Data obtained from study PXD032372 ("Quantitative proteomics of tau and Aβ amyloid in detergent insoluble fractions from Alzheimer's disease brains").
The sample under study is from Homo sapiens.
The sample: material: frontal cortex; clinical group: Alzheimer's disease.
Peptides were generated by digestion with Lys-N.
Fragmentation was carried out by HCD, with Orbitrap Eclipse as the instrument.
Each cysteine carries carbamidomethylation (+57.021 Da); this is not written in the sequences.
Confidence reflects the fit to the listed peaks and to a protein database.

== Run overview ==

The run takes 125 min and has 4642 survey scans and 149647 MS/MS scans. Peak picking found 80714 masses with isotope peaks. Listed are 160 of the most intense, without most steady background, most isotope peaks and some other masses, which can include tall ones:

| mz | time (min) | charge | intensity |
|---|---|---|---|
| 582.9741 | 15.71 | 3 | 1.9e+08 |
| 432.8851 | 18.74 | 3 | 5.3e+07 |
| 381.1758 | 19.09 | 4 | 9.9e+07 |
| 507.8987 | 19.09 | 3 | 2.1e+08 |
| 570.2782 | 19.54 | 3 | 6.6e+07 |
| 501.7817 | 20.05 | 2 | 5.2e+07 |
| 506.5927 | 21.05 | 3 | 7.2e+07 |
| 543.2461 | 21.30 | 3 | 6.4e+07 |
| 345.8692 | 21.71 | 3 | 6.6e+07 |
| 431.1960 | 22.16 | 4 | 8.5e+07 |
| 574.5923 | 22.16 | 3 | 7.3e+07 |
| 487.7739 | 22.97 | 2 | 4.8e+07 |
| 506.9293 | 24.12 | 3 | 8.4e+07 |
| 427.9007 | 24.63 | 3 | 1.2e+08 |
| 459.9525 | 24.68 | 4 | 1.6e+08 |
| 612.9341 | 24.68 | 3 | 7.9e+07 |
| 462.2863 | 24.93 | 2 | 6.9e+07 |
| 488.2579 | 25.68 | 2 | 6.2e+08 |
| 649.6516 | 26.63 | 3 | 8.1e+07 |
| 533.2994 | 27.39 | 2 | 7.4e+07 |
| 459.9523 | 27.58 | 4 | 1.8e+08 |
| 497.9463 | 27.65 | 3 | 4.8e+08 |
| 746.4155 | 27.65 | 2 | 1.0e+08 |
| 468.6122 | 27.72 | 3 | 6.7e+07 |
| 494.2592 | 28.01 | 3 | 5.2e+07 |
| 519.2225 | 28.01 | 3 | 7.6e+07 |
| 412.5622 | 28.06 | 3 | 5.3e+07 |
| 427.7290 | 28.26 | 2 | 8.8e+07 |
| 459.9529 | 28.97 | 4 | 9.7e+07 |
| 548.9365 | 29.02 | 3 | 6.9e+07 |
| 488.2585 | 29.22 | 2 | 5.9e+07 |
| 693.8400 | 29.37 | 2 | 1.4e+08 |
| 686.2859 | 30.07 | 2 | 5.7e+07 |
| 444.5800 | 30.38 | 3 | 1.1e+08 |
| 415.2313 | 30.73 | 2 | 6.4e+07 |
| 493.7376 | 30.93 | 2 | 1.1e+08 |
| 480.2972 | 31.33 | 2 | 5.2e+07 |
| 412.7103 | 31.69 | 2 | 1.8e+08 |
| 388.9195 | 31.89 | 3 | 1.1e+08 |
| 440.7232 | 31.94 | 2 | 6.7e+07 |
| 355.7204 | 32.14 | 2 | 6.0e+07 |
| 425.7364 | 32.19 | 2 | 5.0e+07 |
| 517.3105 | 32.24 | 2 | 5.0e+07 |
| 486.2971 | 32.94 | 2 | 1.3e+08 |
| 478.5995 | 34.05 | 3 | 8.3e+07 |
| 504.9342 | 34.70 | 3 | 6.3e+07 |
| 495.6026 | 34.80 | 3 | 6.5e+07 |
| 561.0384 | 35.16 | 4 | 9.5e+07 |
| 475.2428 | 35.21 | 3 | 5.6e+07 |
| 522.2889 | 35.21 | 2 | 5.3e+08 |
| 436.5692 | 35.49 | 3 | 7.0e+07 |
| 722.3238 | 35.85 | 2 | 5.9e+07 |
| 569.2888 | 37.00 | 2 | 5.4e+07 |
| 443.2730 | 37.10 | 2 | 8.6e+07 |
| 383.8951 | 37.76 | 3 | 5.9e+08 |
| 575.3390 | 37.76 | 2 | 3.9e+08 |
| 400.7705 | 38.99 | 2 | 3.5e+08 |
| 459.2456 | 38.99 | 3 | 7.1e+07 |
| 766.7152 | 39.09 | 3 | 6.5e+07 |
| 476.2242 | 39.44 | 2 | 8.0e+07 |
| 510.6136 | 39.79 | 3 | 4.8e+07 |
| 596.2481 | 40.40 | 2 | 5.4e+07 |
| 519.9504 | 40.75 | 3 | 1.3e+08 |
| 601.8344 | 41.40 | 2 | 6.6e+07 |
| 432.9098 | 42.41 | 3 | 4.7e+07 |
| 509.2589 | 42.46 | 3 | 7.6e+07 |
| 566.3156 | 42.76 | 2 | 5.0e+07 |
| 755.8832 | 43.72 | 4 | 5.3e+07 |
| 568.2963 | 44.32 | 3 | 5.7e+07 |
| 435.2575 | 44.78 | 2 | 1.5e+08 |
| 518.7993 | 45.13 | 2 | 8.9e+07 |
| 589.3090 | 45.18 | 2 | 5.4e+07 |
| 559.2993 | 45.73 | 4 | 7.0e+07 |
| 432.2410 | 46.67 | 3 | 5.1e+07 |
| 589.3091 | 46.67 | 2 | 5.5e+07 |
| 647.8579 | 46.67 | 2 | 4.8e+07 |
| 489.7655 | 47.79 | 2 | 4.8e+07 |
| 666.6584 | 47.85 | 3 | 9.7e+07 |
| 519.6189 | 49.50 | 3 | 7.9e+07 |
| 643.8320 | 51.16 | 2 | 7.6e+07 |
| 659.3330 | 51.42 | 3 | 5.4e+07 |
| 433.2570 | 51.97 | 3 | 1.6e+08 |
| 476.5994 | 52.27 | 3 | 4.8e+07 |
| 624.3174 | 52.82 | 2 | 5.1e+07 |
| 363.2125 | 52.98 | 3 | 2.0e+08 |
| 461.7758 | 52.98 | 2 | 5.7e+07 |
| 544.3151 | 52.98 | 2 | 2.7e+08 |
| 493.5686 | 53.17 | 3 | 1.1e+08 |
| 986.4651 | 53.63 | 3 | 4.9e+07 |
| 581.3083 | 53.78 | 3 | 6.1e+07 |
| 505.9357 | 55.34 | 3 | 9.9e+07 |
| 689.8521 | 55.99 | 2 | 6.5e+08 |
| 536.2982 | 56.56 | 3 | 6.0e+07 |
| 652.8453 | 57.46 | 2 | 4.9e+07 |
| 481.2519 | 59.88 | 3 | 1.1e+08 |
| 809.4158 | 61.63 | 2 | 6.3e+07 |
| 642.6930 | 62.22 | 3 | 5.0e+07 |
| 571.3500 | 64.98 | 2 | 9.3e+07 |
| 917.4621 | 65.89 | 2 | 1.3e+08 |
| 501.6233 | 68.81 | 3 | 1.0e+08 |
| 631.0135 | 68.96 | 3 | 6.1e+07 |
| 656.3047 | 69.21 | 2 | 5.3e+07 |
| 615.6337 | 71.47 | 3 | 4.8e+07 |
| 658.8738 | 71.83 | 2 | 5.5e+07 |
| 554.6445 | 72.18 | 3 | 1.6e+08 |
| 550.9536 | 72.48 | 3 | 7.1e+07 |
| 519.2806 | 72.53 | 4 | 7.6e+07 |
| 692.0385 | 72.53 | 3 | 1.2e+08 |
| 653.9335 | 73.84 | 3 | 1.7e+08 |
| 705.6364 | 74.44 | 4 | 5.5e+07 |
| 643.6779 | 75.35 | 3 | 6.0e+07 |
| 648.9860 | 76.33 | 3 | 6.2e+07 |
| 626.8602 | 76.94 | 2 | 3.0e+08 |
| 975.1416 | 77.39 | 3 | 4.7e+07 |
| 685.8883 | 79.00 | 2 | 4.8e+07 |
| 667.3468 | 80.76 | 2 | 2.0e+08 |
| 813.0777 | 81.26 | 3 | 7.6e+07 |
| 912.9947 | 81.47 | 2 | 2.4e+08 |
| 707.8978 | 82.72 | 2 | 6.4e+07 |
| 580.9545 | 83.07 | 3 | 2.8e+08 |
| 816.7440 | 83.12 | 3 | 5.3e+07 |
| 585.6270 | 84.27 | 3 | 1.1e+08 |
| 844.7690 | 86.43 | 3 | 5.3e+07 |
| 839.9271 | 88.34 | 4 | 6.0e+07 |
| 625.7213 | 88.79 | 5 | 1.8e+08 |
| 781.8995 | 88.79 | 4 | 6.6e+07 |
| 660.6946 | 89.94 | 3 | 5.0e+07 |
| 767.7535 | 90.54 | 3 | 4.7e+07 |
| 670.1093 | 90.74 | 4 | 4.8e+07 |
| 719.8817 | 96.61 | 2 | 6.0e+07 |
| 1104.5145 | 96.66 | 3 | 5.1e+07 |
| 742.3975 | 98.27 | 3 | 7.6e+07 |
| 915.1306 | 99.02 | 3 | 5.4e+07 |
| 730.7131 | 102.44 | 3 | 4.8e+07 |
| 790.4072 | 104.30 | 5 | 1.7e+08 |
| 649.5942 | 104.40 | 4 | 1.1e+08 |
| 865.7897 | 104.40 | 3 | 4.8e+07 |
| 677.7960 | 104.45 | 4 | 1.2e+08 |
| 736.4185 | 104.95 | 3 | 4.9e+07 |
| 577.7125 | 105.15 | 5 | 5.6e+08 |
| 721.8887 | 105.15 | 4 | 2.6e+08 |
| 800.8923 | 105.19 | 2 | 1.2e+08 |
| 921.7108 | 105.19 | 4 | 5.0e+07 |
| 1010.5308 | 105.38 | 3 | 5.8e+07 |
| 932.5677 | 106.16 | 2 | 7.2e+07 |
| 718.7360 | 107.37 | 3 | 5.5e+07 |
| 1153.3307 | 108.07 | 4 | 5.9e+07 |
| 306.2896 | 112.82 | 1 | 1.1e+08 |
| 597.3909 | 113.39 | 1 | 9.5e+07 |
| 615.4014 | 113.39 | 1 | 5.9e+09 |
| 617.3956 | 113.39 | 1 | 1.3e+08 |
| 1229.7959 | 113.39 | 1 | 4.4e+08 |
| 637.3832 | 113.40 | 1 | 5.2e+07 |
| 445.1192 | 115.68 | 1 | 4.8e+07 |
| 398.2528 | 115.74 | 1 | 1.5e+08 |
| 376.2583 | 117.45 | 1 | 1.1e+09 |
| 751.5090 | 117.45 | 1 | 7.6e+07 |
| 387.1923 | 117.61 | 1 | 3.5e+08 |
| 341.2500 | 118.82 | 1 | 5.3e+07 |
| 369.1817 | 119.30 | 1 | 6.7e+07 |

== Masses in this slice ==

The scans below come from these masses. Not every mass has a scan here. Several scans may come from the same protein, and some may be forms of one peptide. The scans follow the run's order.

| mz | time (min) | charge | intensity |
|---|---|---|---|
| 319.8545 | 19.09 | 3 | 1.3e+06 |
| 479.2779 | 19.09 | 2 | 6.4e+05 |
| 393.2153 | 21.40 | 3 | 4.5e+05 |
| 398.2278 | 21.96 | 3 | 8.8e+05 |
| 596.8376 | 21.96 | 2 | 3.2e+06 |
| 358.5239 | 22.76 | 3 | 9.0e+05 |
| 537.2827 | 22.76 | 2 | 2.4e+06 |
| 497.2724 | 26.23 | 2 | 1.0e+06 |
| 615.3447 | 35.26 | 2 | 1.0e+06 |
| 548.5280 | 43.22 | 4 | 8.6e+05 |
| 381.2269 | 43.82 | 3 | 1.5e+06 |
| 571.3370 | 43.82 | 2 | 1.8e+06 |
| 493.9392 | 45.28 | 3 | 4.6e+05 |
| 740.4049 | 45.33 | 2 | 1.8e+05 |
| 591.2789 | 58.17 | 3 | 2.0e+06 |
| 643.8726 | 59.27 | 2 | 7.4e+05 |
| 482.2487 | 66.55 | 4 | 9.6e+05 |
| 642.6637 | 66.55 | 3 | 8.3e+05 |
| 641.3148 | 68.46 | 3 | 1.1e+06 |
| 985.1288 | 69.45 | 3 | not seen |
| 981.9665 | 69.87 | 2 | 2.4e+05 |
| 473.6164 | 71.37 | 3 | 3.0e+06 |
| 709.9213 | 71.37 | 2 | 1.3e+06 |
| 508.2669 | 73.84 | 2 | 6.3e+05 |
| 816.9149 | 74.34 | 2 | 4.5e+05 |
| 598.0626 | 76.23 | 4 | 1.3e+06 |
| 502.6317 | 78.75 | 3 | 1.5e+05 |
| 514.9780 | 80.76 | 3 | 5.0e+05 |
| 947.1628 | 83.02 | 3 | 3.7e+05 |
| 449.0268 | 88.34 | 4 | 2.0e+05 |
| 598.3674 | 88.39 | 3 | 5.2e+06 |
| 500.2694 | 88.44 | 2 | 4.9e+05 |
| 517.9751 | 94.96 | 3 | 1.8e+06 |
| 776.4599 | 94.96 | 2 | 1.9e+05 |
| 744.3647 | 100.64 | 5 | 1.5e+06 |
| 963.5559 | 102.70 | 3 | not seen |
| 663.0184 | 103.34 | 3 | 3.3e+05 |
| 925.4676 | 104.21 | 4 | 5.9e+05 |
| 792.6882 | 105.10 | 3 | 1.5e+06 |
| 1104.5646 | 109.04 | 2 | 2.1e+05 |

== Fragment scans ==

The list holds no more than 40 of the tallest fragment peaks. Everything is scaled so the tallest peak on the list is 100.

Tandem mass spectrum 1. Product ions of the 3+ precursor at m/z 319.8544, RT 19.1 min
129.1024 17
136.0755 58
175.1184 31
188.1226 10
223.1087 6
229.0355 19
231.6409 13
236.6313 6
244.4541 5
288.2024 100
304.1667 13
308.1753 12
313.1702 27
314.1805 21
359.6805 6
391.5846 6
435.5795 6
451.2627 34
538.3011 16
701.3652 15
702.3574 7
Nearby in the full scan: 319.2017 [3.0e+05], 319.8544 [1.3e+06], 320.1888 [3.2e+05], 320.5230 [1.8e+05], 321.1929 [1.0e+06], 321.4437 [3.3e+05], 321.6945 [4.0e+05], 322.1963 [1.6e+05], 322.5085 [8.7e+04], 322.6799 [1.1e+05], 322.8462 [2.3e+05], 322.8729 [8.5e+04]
Ions assigned:
288.20  y2
136.08  immonium Y
451.26  y3
175.12  y1
314.18  prec-NH3 3+
129.10  b2 2+
538.30  y4
701.37  y5
Match: KKYSYIR (prob. 98%)

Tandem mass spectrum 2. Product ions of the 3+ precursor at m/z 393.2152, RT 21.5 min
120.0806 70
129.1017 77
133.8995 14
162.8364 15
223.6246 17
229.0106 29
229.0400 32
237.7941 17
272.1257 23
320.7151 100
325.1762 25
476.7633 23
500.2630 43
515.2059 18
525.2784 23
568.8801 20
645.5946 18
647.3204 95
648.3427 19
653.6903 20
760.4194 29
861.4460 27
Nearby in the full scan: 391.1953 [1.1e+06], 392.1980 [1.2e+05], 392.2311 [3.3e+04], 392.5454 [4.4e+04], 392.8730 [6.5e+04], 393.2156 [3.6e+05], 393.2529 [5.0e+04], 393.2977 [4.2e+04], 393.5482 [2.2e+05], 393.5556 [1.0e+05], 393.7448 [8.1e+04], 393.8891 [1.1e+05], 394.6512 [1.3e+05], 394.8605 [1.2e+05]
Ions assigned:
120.08  immonium F
500.26  y4
760.42  y6
525.28  y9 2+
Match: KSTTLFSRHT (prob. 99%)

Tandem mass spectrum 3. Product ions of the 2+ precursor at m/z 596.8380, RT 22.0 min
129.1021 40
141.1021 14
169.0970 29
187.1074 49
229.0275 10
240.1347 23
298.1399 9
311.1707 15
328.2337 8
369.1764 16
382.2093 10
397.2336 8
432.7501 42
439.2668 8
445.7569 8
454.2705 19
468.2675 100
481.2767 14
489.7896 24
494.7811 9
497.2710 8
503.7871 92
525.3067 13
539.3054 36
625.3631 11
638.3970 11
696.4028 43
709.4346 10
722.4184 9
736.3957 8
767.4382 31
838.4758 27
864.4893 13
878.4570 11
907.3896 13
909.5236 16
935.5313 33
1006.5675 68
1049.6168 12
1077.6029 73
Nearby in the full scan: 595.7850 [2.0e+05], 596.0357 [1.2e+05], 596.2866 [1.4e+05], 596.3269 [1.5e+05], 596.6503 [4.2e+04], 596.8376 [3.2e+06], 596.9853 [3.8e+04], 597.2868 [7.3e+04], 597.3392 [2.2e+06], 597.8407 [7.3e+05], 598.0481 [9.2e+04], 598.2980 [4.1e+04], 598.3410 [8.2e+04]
Ions assigned:
468.27  b10 2+
503.79  b11 2+
1077.60  b12
1006.57  b11
187.11  y2
696.40  b7
432.75  b9 2+
539.31  b12 2+
935.53  b10
169.10  y2-H2O
240.13  y3-H2O
369.18  int PAEA
311.17  y4-H2O
864.49  b9
625.36  b6
382.21  int PAAAA
298.14  int PAE
494.78  b11-H2O 2+
397.23  b8 2+
328.23  b3
497.27  y6
Match: KAKPAEAPAAAAP (prob. 99%)

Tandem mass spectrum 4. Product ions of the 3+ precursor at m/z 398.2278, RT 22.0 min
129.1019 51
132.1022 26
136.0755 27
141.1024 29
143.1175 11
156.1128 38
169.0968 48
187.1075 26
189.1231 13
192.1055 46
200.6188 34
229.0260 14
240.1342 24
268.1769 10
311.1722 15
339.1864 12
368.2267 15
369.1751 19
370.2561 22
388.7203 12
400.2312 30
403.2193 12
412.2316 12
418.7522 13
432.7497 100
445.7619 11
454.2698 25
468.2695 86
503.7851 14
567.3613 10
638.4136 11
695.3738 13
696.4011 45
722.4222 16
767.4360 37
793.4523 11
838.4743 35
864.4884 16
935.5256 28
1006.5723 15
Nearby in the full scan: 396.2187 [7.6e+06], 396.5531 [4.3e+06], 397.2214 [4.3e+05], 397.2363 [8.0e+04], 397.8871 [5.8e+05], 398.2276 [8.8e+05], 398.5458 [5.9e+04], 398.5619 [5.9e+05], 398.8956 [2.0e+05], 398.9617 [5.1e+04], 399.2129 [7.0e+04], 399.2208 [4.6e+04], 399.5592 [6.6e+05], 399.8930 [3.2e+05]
Same neutral mass as scan 3, in a different charge state and at about the same time. Recurring here: that scan's b7, b9, b9 2+, b10, b10 2+, b11, b11 2+ and y2.
Ions assigned:
432.75  b9 2+
468.27  b10 2+
169.10  y2-H2O
696.40  b7
935.53  b10
187.11  y2
240.13  y3-H2O
369.18  int PAEA
864.49  b9
1006.57  b11
368.23  int AKPA
311.17  y4-H2O
503.79  b11 2+
388.72  b8-NH3 2+
793.45  b8
Match: KAKPAEAPAAAAP (prob. 80%) or APAKAKPAEAPAA (prob. 10%)
The evidence is split between these peptides.

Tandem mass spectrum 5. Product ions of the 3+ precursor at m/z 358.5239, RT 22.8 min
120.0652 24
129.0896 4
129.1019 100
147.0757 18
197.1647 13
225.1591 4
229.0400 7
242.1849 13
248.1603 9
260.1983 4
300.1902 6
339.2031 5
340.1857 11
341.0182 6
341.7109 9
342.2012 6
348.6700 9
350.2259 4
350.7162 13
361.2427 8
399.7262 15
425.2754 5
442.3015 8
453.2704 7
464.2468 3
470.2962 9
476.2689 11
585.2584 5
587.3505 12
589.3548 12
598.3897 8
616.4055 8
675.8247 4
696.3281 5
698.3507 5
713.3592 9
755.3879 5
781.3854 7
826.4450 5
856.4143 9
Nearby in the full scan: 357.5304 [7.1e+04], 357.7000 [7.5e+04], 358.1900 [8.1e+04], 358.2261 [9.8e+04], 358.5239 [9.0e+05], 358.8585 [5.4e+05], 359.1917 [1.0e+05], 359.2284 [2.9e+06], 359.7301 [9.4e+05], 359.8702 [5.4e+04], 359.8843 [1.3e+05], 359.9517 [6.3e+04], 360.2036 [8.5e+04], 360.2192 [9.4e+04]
Ions assigned:
147.08  y2
348.67  b6-NH3 2+
713.36  b6
696.33  b6-NH3
826.45  b7
464.25  b8 2+
Match: KSDRPELTGA (prob. 90%)

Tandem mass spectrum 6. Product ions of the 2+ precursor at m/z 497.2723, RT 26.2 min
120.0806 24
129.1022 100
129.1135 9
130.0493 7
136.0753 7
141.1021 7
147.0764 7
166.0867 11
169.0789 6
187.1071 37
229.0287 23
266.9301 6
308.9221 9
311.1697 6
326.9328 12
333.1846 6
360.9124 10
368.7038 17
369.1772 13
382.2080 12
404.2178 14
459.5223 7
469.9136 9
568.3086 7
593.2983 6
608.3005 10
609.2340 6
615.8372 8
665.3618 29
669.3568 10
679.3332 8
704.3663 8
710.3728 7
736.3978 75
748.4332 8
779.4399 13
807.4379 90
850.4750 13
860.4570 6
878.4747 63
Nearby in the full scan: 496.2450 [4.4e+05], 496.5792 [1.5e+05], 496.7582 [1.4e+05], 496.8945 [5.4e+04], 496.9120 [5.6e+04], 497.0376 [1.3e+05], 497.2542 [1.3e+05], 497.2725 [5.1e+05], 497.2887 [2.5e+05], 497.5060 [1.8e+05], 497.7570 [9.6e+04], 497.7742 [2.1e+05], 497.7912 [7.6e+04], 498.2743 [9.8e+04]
Against scan 3, this peptide measures about 199.13 Da lighter. The peaks in common include that scan's y2. Shifted by that mass, divided by the ion's charge: that scan's b9 to 665.36 (b7 here), b9 2+ to 333.18 (b7 2+ here), b10 to 736.40 (b8 here), b10 2+ to 368.70 (b8 2+ here), b11 to 807.44 (b9 here).
Ions assigned:
807.44  b9
736.40  b8
878.47  b10
187.11  y2
665.36  b7
368.70  b8 2+
404.22  b9 2+
369.18  int PAEA
779.44  a9
850.48  a10
382.21  int PAAAA
679.33  y8-H2O
568.31  y7
860.46  b10-H2O
311.17  y4-H2O
333.18  b7 2+
Match: KPAEAPAAAAP (prob. 99%)

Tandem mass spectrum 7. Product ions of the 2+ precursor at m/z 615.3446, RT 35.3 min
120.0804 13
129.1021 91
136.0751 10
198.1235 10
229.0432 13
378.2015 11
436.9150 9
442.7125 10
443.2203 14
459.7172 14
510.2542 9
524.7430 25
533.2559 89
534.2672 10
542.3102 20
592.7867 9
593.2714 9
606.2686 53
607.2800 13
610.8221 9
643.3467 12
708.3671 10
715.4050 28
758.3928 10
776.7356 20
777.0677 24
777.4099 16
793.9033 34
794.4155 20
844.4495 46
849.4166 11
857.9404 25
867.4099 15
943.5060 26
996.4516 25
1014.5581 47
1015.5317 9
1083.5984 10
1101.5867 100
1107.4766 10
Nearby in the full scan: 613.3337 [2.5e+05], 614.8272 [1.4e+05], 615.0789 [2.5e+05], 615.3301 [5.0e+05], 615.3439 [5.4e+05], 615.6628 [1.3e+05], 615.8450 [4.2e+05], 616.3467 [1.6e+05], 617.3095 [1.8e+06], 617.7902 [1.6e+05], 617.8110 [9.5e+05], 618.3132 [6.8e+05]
Ions assigned:
1101.59  y11
1014.56  y10
844.45  y8
715.41  y7
943.51  y9
542.31  b10 2+
198.12  b2-H2O
1083.60  b10
Match: KSAVEAERLVAG (prob. 99%)

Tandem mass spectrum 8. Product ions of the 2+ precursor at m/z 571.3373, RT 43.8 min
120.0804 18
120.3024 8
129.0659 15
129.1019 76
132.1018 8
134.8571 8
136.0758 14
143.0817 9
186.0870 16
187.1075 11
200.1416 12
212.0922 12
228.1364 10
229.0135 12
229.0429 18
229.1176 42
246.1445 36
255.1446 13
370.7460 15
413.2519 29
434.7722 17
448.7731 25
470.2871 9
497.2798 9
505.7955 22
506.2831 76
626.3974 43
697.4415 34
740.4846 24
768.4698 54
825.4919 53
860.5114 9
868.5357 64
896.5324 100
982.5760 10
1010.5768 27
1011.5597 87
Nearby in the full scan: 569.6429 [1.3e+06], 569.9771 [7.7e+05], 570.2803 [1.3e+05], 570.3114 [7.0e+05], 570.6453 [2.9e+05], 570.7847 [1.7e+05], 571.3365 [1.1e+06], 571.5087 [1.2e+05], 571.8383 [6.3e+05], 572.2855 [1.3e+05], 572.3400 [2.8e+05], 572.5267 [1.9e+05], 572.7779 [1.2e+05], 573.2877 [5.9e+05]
Ions assigned:
896.53  b9
868.54  a9
768.47  b7
825.49  b8
626.40  b5
229.12  y2-NH3
246.14  y2
697.44  b6
413.25  b8 2+
1010.58  b10
448.77  b9 2+
505.80  b10 2+
186.09  int AN
129.07  int AG
982.58  a10
228.14  y2-H2O
497.28  b10-NH3 2+
143.08  int AA
132.10  y1
Match: KRILDAAGANL (prob. 99%)

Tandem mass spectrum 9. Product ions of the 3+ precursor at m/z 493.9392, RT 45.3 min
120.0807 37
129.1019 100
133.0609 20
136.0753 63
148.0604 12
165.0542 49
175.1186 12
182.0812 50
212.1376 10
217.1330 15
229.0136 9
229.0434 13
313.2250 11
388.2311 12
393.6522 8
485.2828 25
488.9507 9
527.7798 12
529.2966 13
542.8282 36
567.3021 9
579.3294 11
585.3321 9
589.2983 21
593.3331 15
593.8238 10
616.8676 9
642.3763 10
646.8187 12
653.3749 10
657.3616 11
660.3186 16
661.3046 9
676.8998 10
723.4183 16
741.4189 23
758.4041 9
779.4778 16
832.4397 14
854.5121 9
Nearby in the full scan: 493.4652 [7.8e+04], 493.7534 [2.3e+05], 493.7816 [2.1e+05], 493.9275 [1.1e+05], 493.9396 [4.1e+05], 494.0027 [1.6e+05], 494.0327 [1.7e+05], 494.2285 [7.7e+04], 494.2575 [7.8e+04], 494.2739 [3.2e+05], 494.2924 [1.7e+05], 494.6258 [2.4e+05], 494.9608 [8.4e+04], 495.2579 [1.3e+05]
Ions assigned:
136.08  immonium Y
182.08  y1
593.33  b11 2+
529.30  b5
527.78  b10-H2O 2+
657.36  b6
313.23  b3
758.40  b7
Match: KAISEQTGKELLY (prob. 99%)

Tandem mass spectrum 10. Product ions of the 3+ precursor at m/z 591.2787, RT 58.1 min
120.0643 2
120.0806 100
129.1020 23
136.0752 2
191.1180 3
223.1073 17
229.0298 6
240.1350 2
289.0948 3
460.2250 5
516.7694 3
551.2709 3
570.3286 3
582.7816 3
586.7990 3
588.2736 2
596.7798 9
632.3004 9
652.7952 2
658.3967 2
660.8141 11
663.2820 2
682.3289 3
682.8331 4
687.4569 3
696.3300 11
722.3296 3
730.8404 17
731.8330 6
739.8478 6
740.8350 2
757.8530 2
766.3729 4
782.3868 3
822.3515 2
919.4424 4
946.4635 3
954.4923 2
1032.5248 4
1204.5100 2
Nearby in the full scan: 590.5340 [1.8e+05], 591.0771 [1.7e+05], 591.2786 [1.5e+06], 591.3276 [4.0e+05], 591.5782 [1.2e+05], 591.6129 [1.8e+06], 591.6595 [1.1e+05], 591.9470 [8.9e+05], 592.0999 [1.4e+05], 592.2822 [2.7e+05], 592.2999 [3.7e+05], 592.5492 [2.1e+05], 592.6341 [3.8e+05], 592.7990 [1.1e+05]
Ions assigned:
120.08  b2-H2O 2+
223.11  y2
730.84  b13-H2O 2+
660.81  b11 2+
696.33  b12 2+
632.30  b10 2+
596.78  b9 2+
739.85  b13 2+
460.23  b7 2+
1032.52  b8
919.44  b7
289.09  int CAG
516.77  b8 2+
782.39  b6
240.14  b2-NH3
588.27  b9-NH3 2+
136.08  immonium Y
Match: KQFNYTHICAGASAFG (prob. 99%)

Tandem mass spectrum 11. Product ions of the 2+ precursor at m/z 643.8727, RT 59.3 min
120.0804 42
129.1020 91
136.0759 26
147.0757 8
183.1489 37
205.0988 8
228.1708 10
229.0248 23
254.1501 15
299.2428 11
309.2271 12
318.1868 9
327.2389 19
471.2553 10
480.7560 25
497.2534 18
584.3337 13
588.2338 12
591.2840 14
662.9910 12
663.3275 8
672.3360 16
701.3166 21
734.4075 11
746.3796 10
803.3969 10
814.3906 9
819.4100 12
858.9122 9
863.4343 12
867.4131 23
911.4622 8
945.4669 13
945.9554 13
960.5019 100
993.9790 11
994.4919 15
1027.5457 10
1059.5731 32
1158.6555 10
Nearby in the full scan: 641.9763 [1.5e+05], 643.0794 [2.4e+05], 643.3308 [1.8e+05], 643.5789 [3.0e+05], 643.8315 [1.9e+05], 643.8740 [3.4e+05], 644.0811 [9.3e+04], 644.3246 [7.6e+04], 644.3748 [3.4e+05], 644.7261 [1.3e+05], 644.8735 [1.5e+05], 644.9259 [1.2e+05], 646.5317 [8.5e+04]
Ions assigned:
960.50  y8
129.10  y1-H2O
1059.57  y9
480.76  y8 2+
701.32  int PEMTEI
327.24  b3
309.23  b3-H2O
588.23  int PEMTE
734.41  y6
299.24  a3
1158.66  y10
228.17  b2
1027.55  b9
Match: KVVPEMTEILK (prob. 99%)

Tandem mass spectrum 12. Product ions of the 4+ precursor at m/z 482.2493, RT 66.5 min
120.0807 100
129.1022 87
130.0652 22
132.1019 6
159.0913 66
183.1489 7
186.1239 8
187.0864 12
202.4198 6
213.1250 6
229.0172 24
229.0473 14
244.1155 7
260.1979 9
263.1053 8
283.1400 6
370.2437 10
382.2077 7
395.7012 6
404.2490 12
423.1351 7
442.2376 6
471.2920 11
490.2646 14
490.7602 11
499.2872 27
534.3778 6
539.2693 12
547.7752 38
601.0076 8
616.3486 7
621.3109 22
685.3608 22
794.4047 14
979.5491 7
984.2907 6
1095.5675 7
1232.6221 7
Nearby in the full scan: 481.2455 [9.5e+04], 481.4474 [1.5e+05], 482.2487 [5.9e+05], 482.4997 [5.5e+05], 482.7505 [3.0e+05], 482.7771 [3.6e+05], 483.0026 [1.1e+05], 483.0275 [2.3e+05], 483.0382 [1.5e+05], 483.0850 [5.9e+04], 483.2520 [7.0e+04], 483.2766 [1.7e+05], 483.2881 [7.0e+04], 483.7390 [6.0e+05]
Ions assigned:
120.08  immonium F
159.09  immonium W
547.78  y10 2+
499.29  b5
685.36  b6
621.31  y11 2+
490.26  y9 2+
794.40  y7
404.25  y4
539.27  y10-NH3 2+
471.29  a5
370.24  b4
260.20  y2
186.12  int GK
132.10  y1
Match: KAAVEWFDGKDFQGSKL (prob. 99%)

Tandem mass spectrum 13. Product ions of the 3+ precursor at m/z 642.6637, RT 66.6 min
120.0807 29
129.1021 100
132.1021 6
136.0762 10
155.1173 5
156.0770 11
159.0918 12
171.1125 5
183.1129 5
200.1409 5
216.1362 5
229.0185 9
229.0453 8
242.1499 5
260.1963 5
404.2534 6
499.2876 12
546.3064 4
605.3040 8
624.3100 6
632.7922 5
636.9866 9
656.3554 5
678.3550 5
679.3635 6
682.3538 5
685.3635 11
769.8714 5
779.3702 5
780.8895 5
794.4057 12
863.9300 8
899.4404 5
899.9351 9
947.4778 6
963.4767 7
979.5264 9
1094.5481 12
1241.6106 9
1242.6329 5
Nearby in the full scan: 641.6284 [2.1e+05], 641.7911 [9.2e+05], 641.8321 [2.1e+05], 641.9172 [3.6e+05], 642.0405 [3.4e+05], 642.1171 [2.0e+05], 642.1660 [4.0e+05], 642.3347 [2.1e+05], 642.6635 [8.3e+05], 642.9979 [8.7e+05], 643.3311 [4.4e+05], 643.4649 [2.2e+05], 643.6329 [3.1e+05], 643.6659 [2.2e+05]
The same neutral mass as scan 12, at another charge and at about the same time. Recurring here: scan 12's b5, b6, y1, y2, y4 and y7.
Ions assigned:
120.08  immonium F
794.41  y7
499.29  b5
159.09  immonium W
1094.55  y10
685.36  b6
979.53  y9
636.99  prec-NH3 3+
1241.61  y11
899.94  y16 2+ M+1
863.93  y15 2+
947.48  b8
404.25  y4
624.31  b11 2+
132.10  y1
769.87  y13-H2O 2+
242.15  int AAV
260.20  y2
216.14  int SK
171.11  int AV
899.44  y16 2+
200.14  b2
183.11  b2-NH3
Match: KAAVEWFDGKDFQGSKL (prob. 99%)

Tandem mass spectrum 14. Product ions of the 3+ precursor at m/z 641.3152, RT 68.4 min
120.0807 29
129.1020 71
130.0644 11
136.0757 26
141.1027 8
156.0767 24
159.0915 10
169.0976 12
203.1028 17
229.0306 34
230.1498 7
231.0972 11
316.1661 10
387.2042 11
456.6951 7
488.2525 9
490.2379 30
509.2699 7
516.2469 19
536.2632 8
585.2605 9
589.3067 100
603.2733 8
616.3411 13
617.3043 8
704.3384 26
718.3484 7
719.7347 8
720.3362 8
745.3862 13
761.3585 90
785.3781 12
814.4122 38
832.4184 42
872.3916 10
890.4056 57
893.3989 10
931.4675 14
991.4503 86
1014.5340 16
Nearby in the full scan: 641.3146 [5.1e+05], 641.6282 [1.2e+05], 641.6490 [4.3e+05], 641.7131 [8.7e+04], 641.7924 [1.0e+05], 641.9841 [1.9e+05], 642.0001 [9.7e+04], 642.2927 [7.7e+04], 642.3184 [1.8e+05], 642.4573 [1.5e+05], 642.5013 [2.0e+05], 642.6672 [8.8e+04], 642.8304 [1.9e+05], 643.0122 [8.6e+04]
Ions assigned:
589.31  y4
761.36  y6
991.45  y8
890.41  y7
832.42  b8
814.41  b8-H2O
490.24  y3
120.08  immonium F
704.34  y5
516.25  int PAFAE
203.10  int TE-CO
1014.53  b10-H2O
616.34  b6
745.39  b7
169.10  int PA
231.10  int TE
387.20  int PAFA
872.39  y7-H2O
316.17  int PAF
159.09  immonium W
141.10  int PA-CO
603.27  int PAFAES
230.15  b2
Match: KTPAFAESVTEGDVRWE (prob. 99%)

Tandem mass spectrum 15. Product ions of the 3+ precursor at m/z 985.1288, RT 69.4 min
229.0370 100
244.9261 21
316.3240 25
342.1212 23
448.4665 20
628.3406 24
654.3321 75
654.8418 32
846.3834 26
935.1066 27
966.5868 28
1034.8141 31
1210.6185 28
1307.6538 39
Ions assigned:
654.33  y12 2+
1307.65  y12
1210.62  y11
628.34  y5
Match: KQDLGEEETEETQQPPLGGEEPTWPK as its M+1 isotope (prob. 60%)

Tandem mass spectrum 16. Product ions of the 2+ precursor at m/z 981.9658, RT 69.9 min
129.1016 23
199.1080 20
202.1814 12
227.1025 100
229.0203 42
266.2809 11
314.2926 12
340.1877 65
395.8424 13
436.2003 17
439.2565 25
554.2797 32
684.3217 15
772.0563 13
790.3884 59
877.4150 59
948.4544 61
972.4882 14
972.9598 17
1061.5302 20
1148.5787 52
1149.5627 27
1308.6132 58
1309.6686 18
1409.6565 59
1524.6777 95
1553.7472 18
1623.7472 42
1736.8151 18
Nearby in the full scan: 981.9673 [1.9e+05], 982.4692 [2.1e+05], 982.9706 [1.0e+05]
Ions assigned:
227.10  b2
1524.68  y14
340.19  b3
948.45  y9
1409.66  y13
877.42  y8
790.39  y7
1308.61  y12
1148.58  y11
1623.75  y15
554.28  b5
439.26  b4
1061.53  y10
199.11  a2
1736.82  y16
972.96  prec-H2O 2+
436.20  y3
Match: PEIVDTCSLASPASVCRT (prob. 99%)

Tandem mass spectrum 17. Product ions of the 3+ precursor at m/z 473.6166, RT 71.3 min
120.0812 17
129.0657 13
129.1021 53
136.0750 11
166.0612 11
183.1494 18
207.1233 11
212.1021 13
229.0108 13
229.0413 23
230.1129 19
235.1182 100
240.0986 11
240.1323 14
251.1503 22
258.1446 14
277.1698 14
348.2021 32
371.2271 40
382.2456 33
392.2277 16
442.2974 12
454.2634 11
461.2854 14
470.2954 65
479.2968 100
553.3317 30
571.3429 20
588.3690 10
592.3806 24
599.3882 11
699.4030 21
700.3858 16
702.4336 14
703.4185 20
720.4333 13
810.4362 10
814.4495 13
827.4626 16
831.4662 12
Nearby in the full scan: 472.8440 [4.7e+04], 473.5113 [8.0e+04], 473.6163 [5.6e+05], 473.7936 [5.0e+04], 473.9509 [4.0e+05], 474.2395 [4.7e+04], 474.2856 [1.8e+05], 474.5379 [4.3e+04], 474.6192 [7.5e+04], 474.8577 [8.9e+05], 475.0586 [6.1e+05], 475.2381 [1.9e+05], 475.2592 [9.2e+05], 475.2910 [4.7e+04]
Ions assigned:
235.12  int PH
479.30  y4
470.30  b4
371.23  b3
382.25  y3
348.20  int LPH
553.33  b5-H2O
592.38  y5
251.15  int HL
699.40  b6
571.34  b5
703.42  y6-NH3
230.11  int TQ
827.46  b7
258.14  b2
461.29  y4-H2O
277.17  b5-H2O 2+
240.13  b2-H2O
720.43  y6
212.10  int TQ-H2O
831.47  y7-NH3
207.12  int PH-CO
810.44  b7-NH3
Match: KELVTQQLPHLL (prob. 99%)

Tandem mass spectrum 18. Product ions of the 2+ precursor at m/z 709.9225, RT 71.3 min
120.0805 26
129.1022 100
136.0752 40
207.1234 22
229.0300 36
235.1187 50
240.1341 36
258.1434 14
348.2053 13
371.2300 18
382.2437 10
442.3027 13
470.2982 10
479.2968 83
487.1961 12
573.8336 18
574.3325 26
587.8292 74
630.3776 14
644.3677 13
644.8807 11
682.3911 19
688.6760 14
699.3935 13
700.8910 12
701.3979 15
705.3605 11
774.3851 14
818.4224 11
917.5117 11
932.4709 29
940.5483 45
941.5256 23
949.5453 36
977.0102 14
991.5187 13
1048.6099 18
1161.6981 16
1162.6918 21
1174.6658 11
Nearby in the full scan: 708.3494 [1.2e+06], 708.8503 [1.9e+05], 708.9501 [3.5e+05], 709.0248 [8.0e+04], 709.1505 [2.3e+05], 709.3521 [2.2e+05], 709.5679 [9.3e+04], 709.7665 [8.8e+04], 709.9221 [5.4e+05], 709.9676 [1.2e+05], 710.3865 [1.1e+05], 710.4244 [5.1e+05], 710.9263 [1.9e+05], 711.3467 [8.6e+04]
The same neutral mass as scan 17, at another charge and at about the same time. The peaks in common include scan 17's b2, b3, b4, b6, y3 and y4.
Ions assigned:
479.30  y4
587.83  b10 2+
235.12  int PH
940.55  b8
949.55  y8
240.13  b2-H2O
207.12  int PH-CO
1162.69  y10 M+1
371.23  b3
1048.61  y9
1161.70  y10
701.40  prec-NH3 2+
258.14  b2
348.21  int LPH
442.30  a4
699.39  b6
644.37  b11 2+
1174.67  b10
470.30  b4
382.24  y3
Match: KELVTQQLPHLL (prob. 99%)

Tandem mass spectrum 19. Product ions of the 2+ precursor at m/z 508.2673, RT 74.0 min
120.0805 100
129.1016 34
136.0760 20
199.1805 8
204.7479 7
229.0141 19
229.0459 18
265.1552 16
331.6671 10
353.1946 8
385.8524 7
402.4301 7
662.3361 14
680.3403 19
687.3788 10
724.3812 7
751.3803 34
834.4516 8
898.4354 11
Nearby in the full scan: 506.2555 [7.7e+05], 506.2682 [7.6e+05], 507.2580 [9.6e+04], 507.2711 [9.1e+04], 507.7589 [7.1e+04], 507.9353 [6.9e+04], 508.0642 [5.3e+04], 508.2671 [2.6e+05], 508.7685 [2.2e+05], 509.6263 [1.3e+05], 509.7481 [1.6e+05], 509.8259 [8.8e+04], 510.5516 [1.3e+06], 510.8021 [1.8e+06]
Ions assigned:
120.08  immonium F
751.38  b6
136.08  immonium Y
680.34  b5
265.16  y2
662.34  b5-H2O
898.44  b7
331.67  b5-H2O 2+
687.38  b6-CH4SO
834.45  b7-CH4SO
724.38  y6
Match: KYQM(+15.99)LAFV (prob. 40%) or KLGFM(+15.99)SAFV (prob. 40%)
The evidence is split between these peptides.

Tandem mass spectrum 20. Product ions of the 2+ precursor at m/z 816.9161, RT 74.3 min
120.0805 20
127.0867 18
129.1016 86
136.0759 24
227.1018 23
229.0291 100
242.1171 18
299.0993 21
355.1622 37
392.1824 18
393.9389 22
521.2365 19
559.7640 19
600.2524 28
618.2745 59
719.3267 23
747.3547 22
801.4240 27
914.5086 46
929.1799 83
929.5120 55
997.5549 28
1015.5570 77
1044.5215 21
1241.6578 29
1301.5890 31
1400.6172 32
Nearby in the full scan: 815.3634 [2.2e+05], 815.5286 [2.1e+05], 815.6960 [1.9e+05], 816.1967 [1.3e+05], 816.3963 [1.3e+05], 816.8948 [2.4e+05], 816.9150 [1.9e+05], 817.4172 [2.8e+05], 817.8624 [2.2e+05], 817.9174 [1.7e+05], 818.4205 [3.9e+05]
Ions assigned:
1015.56  b9
618.27  y6
914.51  b8
355.16  int PEQ
1241.66  b11
600.25  y6-H2O
997.55  b9-H2O
801.42  b7
719.33  y7
392.18  y4
Match: KSSALQWLTPEQTSG (prob. 90%)

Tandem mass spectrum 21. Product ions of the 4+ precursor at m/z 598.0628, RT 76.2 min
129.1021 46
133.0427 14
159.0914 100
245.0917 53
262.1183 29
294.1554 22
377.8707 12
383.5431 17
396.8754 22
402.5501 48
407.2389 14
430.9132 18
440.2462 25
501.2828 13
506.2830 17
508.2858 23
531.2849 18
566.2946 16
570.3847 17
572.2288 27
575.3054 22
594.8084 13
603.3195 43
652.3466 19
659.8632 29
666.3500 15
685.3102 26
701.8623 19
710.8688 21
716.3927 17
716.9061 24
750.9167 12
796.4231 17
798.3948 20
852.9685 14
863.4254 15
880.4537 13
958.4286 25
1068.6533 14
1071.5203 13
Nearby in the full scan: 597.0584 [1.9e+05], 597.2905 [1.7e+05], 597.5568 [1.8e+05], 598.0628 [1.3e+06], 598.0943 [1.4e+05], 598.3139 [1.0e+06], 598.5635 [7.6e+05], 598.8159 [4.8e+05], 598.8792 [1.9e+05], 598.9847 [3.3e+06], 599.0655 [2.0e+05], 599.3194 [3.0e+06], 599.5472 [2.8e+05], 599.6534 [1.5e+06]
Ions assigned:
402.55  b12 3+
603.32  b12 2+
659.86  b13 2+
572.23  y5
685.31  y6
958.43  y8
440.25  b13 3+
798.39  y7
531.28  b15 3+
716.39  b14 2+
383.54  b11 3+
506.28  b10 2+
796.42  b15 2+
566.29  b11-NH3 2+
852.97  b16 2+
133.04  immonium C(cam)
1071.52  y9
594.81  b12-NH3 2+
Match: KELERGVAGAHGLLCLLSDHVD (prob. 90%)

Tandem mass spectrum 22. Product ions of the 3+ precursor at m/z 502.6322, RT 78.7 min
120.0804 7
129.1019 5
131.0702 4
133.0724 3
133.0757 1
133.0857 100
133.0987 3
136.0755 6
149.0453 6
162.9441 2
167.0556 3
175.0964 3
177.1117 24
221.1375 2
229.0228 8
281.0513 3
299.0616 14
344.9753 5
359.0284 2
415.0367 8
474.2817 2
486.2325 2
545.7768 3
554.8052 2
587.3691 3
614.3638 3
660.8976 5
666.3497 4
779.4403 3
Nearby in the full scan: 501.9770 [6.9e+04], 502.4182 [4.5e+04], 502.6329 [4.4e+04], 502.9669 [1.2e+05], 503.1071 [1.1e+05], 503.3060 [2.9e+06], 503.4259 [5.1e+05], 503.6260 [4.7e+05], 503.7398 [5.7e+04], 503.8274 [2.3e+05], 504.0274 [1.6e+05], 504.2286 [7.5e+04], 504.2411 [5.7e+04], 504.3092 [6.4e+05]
Ions assigned:
177.11  b3-NH3 2+
120.08  b2-H2O 2+
136.08  immonium Y
666.35  y5
614.36  b5
779.44  y6
Match: KQLPFLLYQVTR (prob. 65%) or KKRISNINRYLT (prob. 10%)
The evidence is split between these peptides.

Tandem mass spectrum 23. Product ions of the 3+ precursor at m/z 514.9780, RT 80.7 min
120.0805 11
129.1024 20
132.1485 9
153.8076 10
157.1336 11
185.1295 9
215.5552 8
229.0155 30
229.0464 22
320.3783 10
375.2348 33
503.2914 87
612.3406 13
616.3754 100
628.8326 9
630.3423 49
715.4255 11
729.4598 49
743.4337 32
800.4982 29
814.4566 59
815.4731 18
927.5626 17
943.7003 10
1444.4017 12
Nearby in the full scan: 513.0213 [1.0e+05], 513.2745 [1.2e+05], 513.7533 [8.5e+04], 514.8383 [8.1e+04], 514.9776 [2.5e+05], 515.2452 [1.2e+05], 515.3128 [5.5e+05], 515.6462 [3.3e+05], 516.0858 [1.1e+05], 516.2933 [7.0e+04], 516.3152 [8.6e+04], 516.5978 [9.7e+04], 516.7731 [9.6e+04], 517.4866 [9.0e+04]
Ions assigned:
616.38  y5
503.29  y4
814.46  b8
630.34  b6
729.46  y6
375.23  y3
743.43  b7
800.50  y7
612.34  b6-H2O
157.13  int AL-CO
185.13  int AL
Match: KALTSEIALLQSRL (prob. 90%)

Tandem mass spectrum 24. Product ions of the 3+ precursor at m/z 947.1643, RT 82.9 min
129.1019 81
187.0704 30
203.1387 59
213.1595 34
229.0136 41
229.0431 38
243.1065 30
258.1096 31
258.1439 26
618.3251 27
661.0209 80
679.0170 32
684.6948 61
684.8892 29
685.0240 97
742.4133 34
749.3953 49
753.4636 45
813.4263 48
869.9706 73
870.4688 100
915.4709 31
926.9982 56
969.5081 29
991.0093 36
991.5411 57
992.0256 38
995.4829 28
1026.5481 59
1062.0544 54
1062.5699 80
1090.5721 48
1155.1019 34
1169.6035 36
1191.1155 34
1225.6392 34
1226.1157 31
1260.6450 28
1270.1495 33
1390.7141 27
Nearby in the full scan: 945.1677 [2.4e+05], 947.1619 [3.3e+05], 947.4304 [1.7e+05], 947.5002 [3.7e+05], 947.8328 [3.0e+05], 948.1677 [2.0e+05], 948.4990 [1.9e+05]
Ions assigned:
870.47  b16 2+ M+1
869.97  b16 2+
203.14  y2
1026.55  b19 2+
927.00  b17 2+
1062.05  b20 2+
749.40  b14 2+
813.43  b15 2+
1090.57  b21 2+
753.46  b7
1169.60  b11
991.01  b18 2+
1155.10  b22 2+
258.11  int AGE
684.89  b13 2+
969.51  y11-H2O
1260.65  b25-H2O 2+
258.14  int SAV
Match: KQAQILASEAEKAEQINQAAGEASAVLA (prob. 90%)

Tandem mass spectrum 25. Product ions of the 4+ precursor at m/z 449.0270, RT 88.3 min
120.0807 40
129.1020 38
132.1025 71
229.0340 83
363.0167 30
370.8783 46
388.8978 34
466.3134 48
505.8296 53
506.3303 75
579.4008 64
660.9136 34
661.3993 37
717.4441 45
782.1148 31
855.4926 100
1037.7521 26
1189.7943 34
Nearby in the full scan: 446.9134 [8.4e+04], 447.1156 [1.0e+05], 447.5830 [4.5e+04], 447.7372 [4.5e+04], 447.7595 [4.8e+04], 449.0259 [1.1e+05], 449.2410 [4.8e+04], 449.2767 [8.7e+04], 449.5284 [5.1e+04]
Ions assigned:
855.49  b8
132.10  y1
579.40  int PRVLL
466.31  int PRVL
717.44  b13 2+
660.91  b12 2+
Match: KIKAAVEDPRVLLLDL (prob. 90%)

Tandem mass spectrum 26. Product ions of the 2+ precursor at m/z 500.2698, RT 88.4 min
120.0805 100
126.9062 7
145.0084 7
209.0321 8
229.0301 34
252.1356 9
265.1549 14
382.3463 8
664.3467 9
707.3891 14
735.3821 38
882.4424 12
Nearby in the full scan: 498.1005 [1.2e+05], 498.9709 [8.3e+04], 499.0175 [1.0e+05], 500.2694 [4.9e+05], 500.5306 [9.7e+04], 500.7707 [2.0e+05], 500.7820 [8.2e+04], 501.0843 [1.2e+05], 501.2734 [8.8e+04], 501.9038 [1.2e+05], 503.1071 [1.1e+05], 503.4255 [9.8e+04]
Ions assigned:
120.08  immonium F
735.38  b6
265.15  y2
707.39  a6
882.44  b7
664.35  b5
Match: KYQMLAFV (prob. 45%) or KLGFMSAFV (prob. 25%)
The evidence is split between these peptides.

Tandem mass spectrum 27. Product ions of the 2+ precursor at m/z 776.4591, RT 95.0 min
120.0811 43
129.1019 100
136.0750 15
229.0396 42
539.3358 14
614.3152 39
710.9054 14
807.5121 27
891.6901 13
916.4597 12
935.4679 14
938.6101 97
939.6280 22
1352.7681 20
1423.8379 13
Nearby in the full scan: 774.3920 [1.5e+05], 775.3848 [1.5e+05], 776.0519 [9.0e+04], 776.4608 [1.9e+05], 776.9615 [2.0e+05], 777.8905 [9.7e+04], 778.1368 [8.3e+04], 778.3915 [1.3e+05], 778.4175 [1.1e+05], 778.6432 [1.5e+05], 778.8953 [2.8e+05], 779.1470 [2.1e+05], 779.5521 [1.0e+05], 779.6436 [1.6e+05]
Ions assigned:
938.61  y8
614.32  b6
1352.77  y12
710.91  b13 2+
1423.84  y13
Match: KAAVEDPRVLLLDL (prob. 90%)

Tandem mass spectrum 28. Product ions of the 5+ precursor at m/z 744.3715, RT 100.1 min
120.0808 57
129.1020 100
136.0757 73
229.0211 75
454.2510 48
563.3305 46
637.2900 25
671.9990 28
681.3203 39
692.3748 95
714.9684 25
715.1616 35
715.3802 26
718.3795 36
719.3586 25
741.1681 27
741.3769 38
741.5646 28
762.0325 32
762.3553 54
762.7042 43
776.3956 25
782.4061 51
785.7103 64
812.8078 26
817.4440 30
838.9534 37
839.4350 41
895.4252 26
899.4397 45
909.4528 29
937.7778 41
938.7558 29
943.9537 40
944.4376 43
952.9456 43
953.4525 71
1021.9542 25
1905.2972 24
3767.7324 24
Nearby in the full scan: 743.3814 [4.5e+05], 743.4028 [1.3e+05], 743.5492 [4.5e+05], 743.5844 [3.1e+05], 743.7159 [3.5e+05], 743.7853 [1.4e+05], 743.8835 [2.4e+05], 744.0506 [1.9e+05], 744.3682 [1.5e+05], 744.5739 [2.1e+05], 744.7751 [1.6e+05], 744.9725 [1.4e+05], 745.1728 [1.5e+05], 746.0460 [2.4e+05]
Ions assigned:
692.37  y5
136.08  immonium Y
953.45  b16 2+ M+1
785.71  b20 3+
120.08  immonium F
782.41  y13 2+
454.25  y7 2+
563.33  y4
899.44  b23 3+
952.95  b16 2+
944.44  b16-NH3 2+
937.78  b24 3+
943.95  b16-H2O 2+
681.32  b17 3+
838.95  y14 2+
762.03  b19 3+
Match: KTRPDGNCFYRAFGFSHLEALLDDSKELQRF (prob. 90%)

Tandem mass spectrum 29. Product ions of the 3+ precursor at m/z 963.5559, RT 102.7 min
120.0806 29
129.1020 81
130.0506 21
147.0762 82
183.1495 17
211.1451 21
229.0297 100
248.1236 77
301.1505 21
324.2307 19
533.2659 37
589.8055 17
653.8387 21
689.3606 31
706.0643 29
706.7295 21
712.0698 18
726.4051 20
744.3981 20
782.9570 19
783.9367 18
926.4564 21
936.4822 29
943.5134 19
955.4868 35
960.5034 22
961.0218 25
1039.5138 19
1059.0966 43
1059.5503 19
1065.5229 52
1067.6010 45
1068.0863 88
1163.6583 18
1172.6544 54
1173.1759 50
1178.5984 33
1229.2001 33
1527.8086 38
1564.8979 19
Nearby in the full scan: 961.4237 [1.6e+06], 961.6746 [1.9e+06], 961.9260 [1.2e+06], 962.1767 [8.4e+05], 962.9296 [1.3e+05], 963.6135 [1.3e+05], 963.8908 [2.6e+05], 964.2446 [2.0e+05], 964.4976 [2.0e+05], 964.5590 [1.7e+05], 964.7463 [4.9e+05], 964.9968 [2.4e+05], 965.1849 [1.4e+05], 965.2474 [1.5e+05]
Ions assigned:
147.08  y1
248.12  y2
1172.65  b21 2+
1067.60  b19 2+
1059.10  b19-NH3 2+
1229.20  b22 2+
301.15  y3-H2O
211.15  b2-NH3
130.05  y1-NH3
726.41  b13 2+
782.96  b14 2+
1564.90  b14
324.23  b3-NH3
1163.66  b21-H2O 2+
Match: KVLVAQHDVYKGLLPEELTPLILATQ (prob. 60%)

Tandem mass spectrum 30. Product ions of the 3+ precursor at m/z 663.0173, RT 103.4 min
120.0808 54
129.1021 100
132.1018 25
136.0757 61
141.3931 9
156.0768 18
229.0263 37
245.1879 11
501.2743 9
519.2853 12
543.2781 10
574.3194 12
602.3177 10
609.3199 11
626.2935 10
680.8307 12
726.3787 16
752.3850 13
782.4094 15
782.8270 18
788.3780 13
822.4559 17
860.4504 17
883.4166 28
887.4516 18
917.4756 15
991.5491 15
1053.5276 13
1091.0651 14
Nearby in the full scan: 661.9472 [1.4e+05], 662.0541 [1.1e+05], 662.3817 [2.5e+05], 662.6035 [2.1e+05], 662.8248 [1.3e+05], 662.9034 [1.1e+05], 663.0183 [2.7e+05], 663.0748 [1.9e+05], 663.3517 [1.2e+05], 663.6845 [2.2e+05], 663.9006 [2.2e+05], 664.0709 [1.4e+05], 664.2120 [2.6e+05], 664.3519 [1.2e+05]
Ions assigned:
120.08  immonium F
883.42  b8
132.10  y1
726.38  y13-NH3 2+
991.55  y9
1053.53  b10
519.29  b5
245.19  y2
501.27  b5-H2O
Match: KAATFFGCIGIDKFGEIL (prob. 90%)

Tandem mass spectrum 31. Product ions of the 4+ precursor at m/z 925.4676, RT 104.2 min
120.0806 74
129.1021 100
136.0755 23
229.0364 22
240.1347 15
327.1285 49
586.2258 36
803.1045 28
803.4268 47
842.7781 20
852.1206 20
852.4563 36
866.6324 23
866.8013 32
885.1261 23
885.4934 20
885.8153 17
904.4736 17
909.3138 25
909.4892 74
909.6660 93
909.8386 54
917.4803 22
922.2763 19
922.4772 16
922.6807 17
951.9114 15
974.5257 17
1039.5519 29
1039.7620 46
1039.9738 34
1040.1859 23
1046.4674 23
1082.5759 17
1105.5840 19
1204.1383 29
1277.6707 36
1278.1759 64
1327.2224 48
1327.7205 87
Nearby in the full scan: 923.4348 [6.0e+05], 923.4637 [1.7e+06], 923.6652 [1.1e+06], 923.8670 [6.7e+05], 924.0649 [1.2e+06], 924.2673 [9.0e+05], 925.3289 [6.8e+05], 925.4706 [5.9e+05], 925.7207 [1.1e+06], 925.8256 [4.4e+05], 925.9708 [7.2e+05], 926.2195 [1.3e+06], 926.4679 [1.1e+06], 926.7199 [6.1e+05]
Ions assigned:
1327.72  b26 2+ M+1
120.08  immonium F
1278.18  b25 2+ M+1
327.13  int PND
1327.22  b26 2+
852.46  b25 3+ M+1
586.23  int PNDMQ
1277.67  b25 2+
1204.14  b24 2+
803.10  b24 3+
1046.47  y10
136.08  immonium Y
885.13  b26 3+
917.48  b27 3+
852.12  b25 3+
1082.58  b21 2+
Match: KLLYDLADQLHAAVGASRAAVDAGFVPNDMQVGQTG (prob. 60%)

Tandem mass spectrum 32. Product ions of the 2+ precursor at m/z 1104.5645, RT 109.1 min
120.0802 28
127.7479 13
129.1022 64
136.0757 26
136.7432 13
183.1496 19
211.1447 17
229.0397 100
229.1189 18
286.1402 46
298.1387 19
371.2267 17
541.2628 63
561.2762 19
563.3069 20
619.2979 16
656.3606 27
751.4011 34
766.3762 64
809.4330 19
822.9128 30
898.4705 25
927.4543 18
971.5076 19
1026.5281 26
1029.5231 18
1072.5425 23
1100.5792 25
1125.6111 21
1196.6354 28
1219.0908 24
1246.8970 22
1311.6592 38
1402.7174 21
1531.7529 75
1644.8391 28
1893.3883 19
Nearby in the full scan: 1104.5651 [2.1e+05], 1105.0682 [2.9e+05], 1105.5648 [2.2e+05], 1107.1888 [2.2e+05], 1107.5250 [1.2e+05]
Ions assigned:
1531.75  b14
766.38  b14 2+
541.26  b5
286.14  int VAD
1311.66  b12
751.40  b7
822.91  b15 2+
1196.64  b11
120.08  immonium F
1644.84  b15
1026.53  b9
136.08  immonium Y
898.47  b8
1125.61  b10
563.31  b10 2+
183.15  int PI-CO
298.14  int PEA
229.12  int DL
211.14  int PI
Match: KDPEAPIFQVADYGIVADLF (prob. 90%)

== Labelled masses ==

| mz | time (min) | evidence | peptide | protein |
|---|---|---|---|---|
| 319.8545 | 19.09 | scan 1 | KKYSYIR | OTUB1 |
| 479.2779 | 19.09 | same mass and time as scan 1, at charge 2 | KKYSYIR | OTUB1 |
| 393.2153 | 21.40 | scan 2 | KSTTLFSRHT | ACLY |
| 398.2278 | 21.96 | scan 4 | KAKPAEAPAAAAP (uncertain) | DLST, if the peptide is right |
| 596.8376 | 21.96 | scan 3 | KAKPAEAPAAAAP | DLST |
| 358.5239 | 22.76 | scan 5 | KSDRPELTGA | ETFA |
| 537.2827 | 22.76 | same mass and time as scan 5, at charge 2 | KSDRPELTGA | ETFA |
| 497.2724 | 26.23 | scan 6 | KPAEAPAAAAP | DLST |
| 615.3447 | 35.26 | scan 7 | KSAVEAERLVAG | RPN1 |
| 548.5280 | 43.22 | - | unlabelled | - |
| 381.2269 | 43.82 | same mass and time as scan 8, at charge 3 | KRILDAAGANL | GRHPR |
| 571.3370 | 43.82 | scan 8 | KRILDAAGANL | GRHPR |
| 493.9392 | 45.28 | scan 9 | KAISEQTGKELLY | ACLY |
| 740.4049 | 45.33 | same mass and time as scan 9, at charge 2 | KAISEQTGKELLY | ACLY |
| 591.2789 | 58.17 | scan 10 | KQFNYTHICAGASAFG | ETFA |
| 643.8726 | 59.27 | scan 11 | KVVPEMTEILK | ETFA |
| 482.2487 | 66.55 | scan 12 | KAAVEWFDGKDFQGSKL | EWSR1 |
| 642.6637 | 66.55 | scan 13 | KAAVEWFDGKDFQGSKL | EWSR1 |
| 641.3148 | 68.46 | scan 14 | KTPAFAESVTEGDVRWE | DLST |
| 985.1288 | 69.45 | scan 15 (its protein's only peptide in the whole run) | KQDLGEEETEETQQPPLGGEEPTWPK as its M+1 isotope (uncertain) | SPG7, if the peptide is right (rests on one peptide) |
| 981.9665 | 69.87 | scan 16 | PEIVDTCSLASPASVCRT | LTA4H |
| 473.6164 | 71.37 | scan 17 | KELVTQQLPHLL | S100A13 |
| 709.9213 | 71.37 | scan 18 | KELVTQQLPHLL | S100A13 |
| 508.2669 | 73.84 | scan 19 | KYQM(+15.99)LAFV (only a guess) | - |
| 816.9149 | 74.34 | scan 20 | KSSALQWLTPEQTSG | LTA4H |
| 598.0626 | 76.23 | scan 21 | KELERGVAGAHGLLCLLSDHVD | GRHPR |
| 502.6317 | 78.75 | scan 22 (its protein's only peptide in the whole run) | KQLPFLLYQVTR (uncertain) | PARS2, if the peptide is right (rests on one peptide) |
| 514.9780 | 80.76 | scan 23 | KALTSEIALLQSRL | RPN1 |
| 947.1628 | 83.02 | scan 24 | KQAQILASEAEKAEQINQAAGEASAVLA | STOML2 |
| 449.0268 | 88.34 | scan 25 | KIKAAVEDPRVLLLDL | DLST |
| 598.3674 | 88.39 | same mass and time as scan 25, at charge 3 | KIKAAVEDPRVLLLDL | DLST |
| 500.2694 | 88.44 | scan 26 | KYQMLAFV (only a guess) | - |
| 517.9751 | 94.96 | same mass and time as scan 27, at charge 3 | KAAVEDPRVLLLDL | DLST |
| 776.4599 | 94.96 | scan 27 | KAAVEDPRVLLLDL | DLST |
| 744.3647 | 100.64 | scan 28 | KTRPDGNCFYRAFGFSHLEALLDDSKELQRF | OTUB1 |
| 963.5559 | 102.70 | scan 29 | KVLVAQHDVYKGLLPEELTPLILATQ (uncertain) | ETFA, if the peptide is right |
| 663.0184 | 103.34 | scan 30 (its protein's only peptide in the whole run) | KAATFFGCIGIDKFGEIL | ADK (rests on one peptide) |
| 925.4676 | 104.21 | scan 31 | KLLYDLADQLHAAVGASRAAVDAGFVPNDMQVGQTG (uncertain) | ETFA, if the peptide is right |
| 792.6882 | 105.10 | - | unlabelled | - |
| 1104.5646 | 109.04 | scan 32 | KDPEAPIFQVADYGIVADLF | ETFA |

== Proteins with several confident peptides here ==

- Scans 1 and 28: 2 peptides of Ubiquitin thioesterase OTUB1 (OTUB1, Q96FW1). These scans cover residues 77-114 of its 271 residues.
- Scans 2 and 9: 2 peptides of ATP-citrate synthase (ACLY, P53396). These scans cover residues 4-16 and 488-497 of its 1101 residues.
- Scans 3, 6, 14, 25 and 27: 5 peptides of Dihydrolipoyllysine-residue succinyltransferase component of 2-oxoglutarate dehydrogenase complex, mitochondrial (DLST, P36957). These scans cover residues 74-90, 152-164 and 438-453 of its 453 residues. Scan 4 may belong here too.
- Scans 5, 10, 11 and 32: 4 peptides of Electron transfer flavoprotein subunit alpha, mitochondrial (ETFA, P13804). These scans cover residues 101-116, 206-215 and 301-331 of its 333 residues. Scans 29 and 31 may belong here too.
- Scans 7 and 23: 2 peptides of Dolichyl-diphosphooligosaccharide--protein glycosyltransferase subunit 1 (RPN1, P04843). These scans cover residues 524-537 and 564-575 of its 607 residues.
- Scans 8 and 21: 2 peptides of Glyoxylate reductase/hydroxypyruvate reductase (GRHPR, Q9UBQ7). These scans cover residues 43-75 of its 328 residues.
- Scans 16 and 20: 2 peptides of Leukotriene A-4 hydrolase (LTA4H, P09960). These scans cover residues 2-19 and 112-126 of its 611 residues.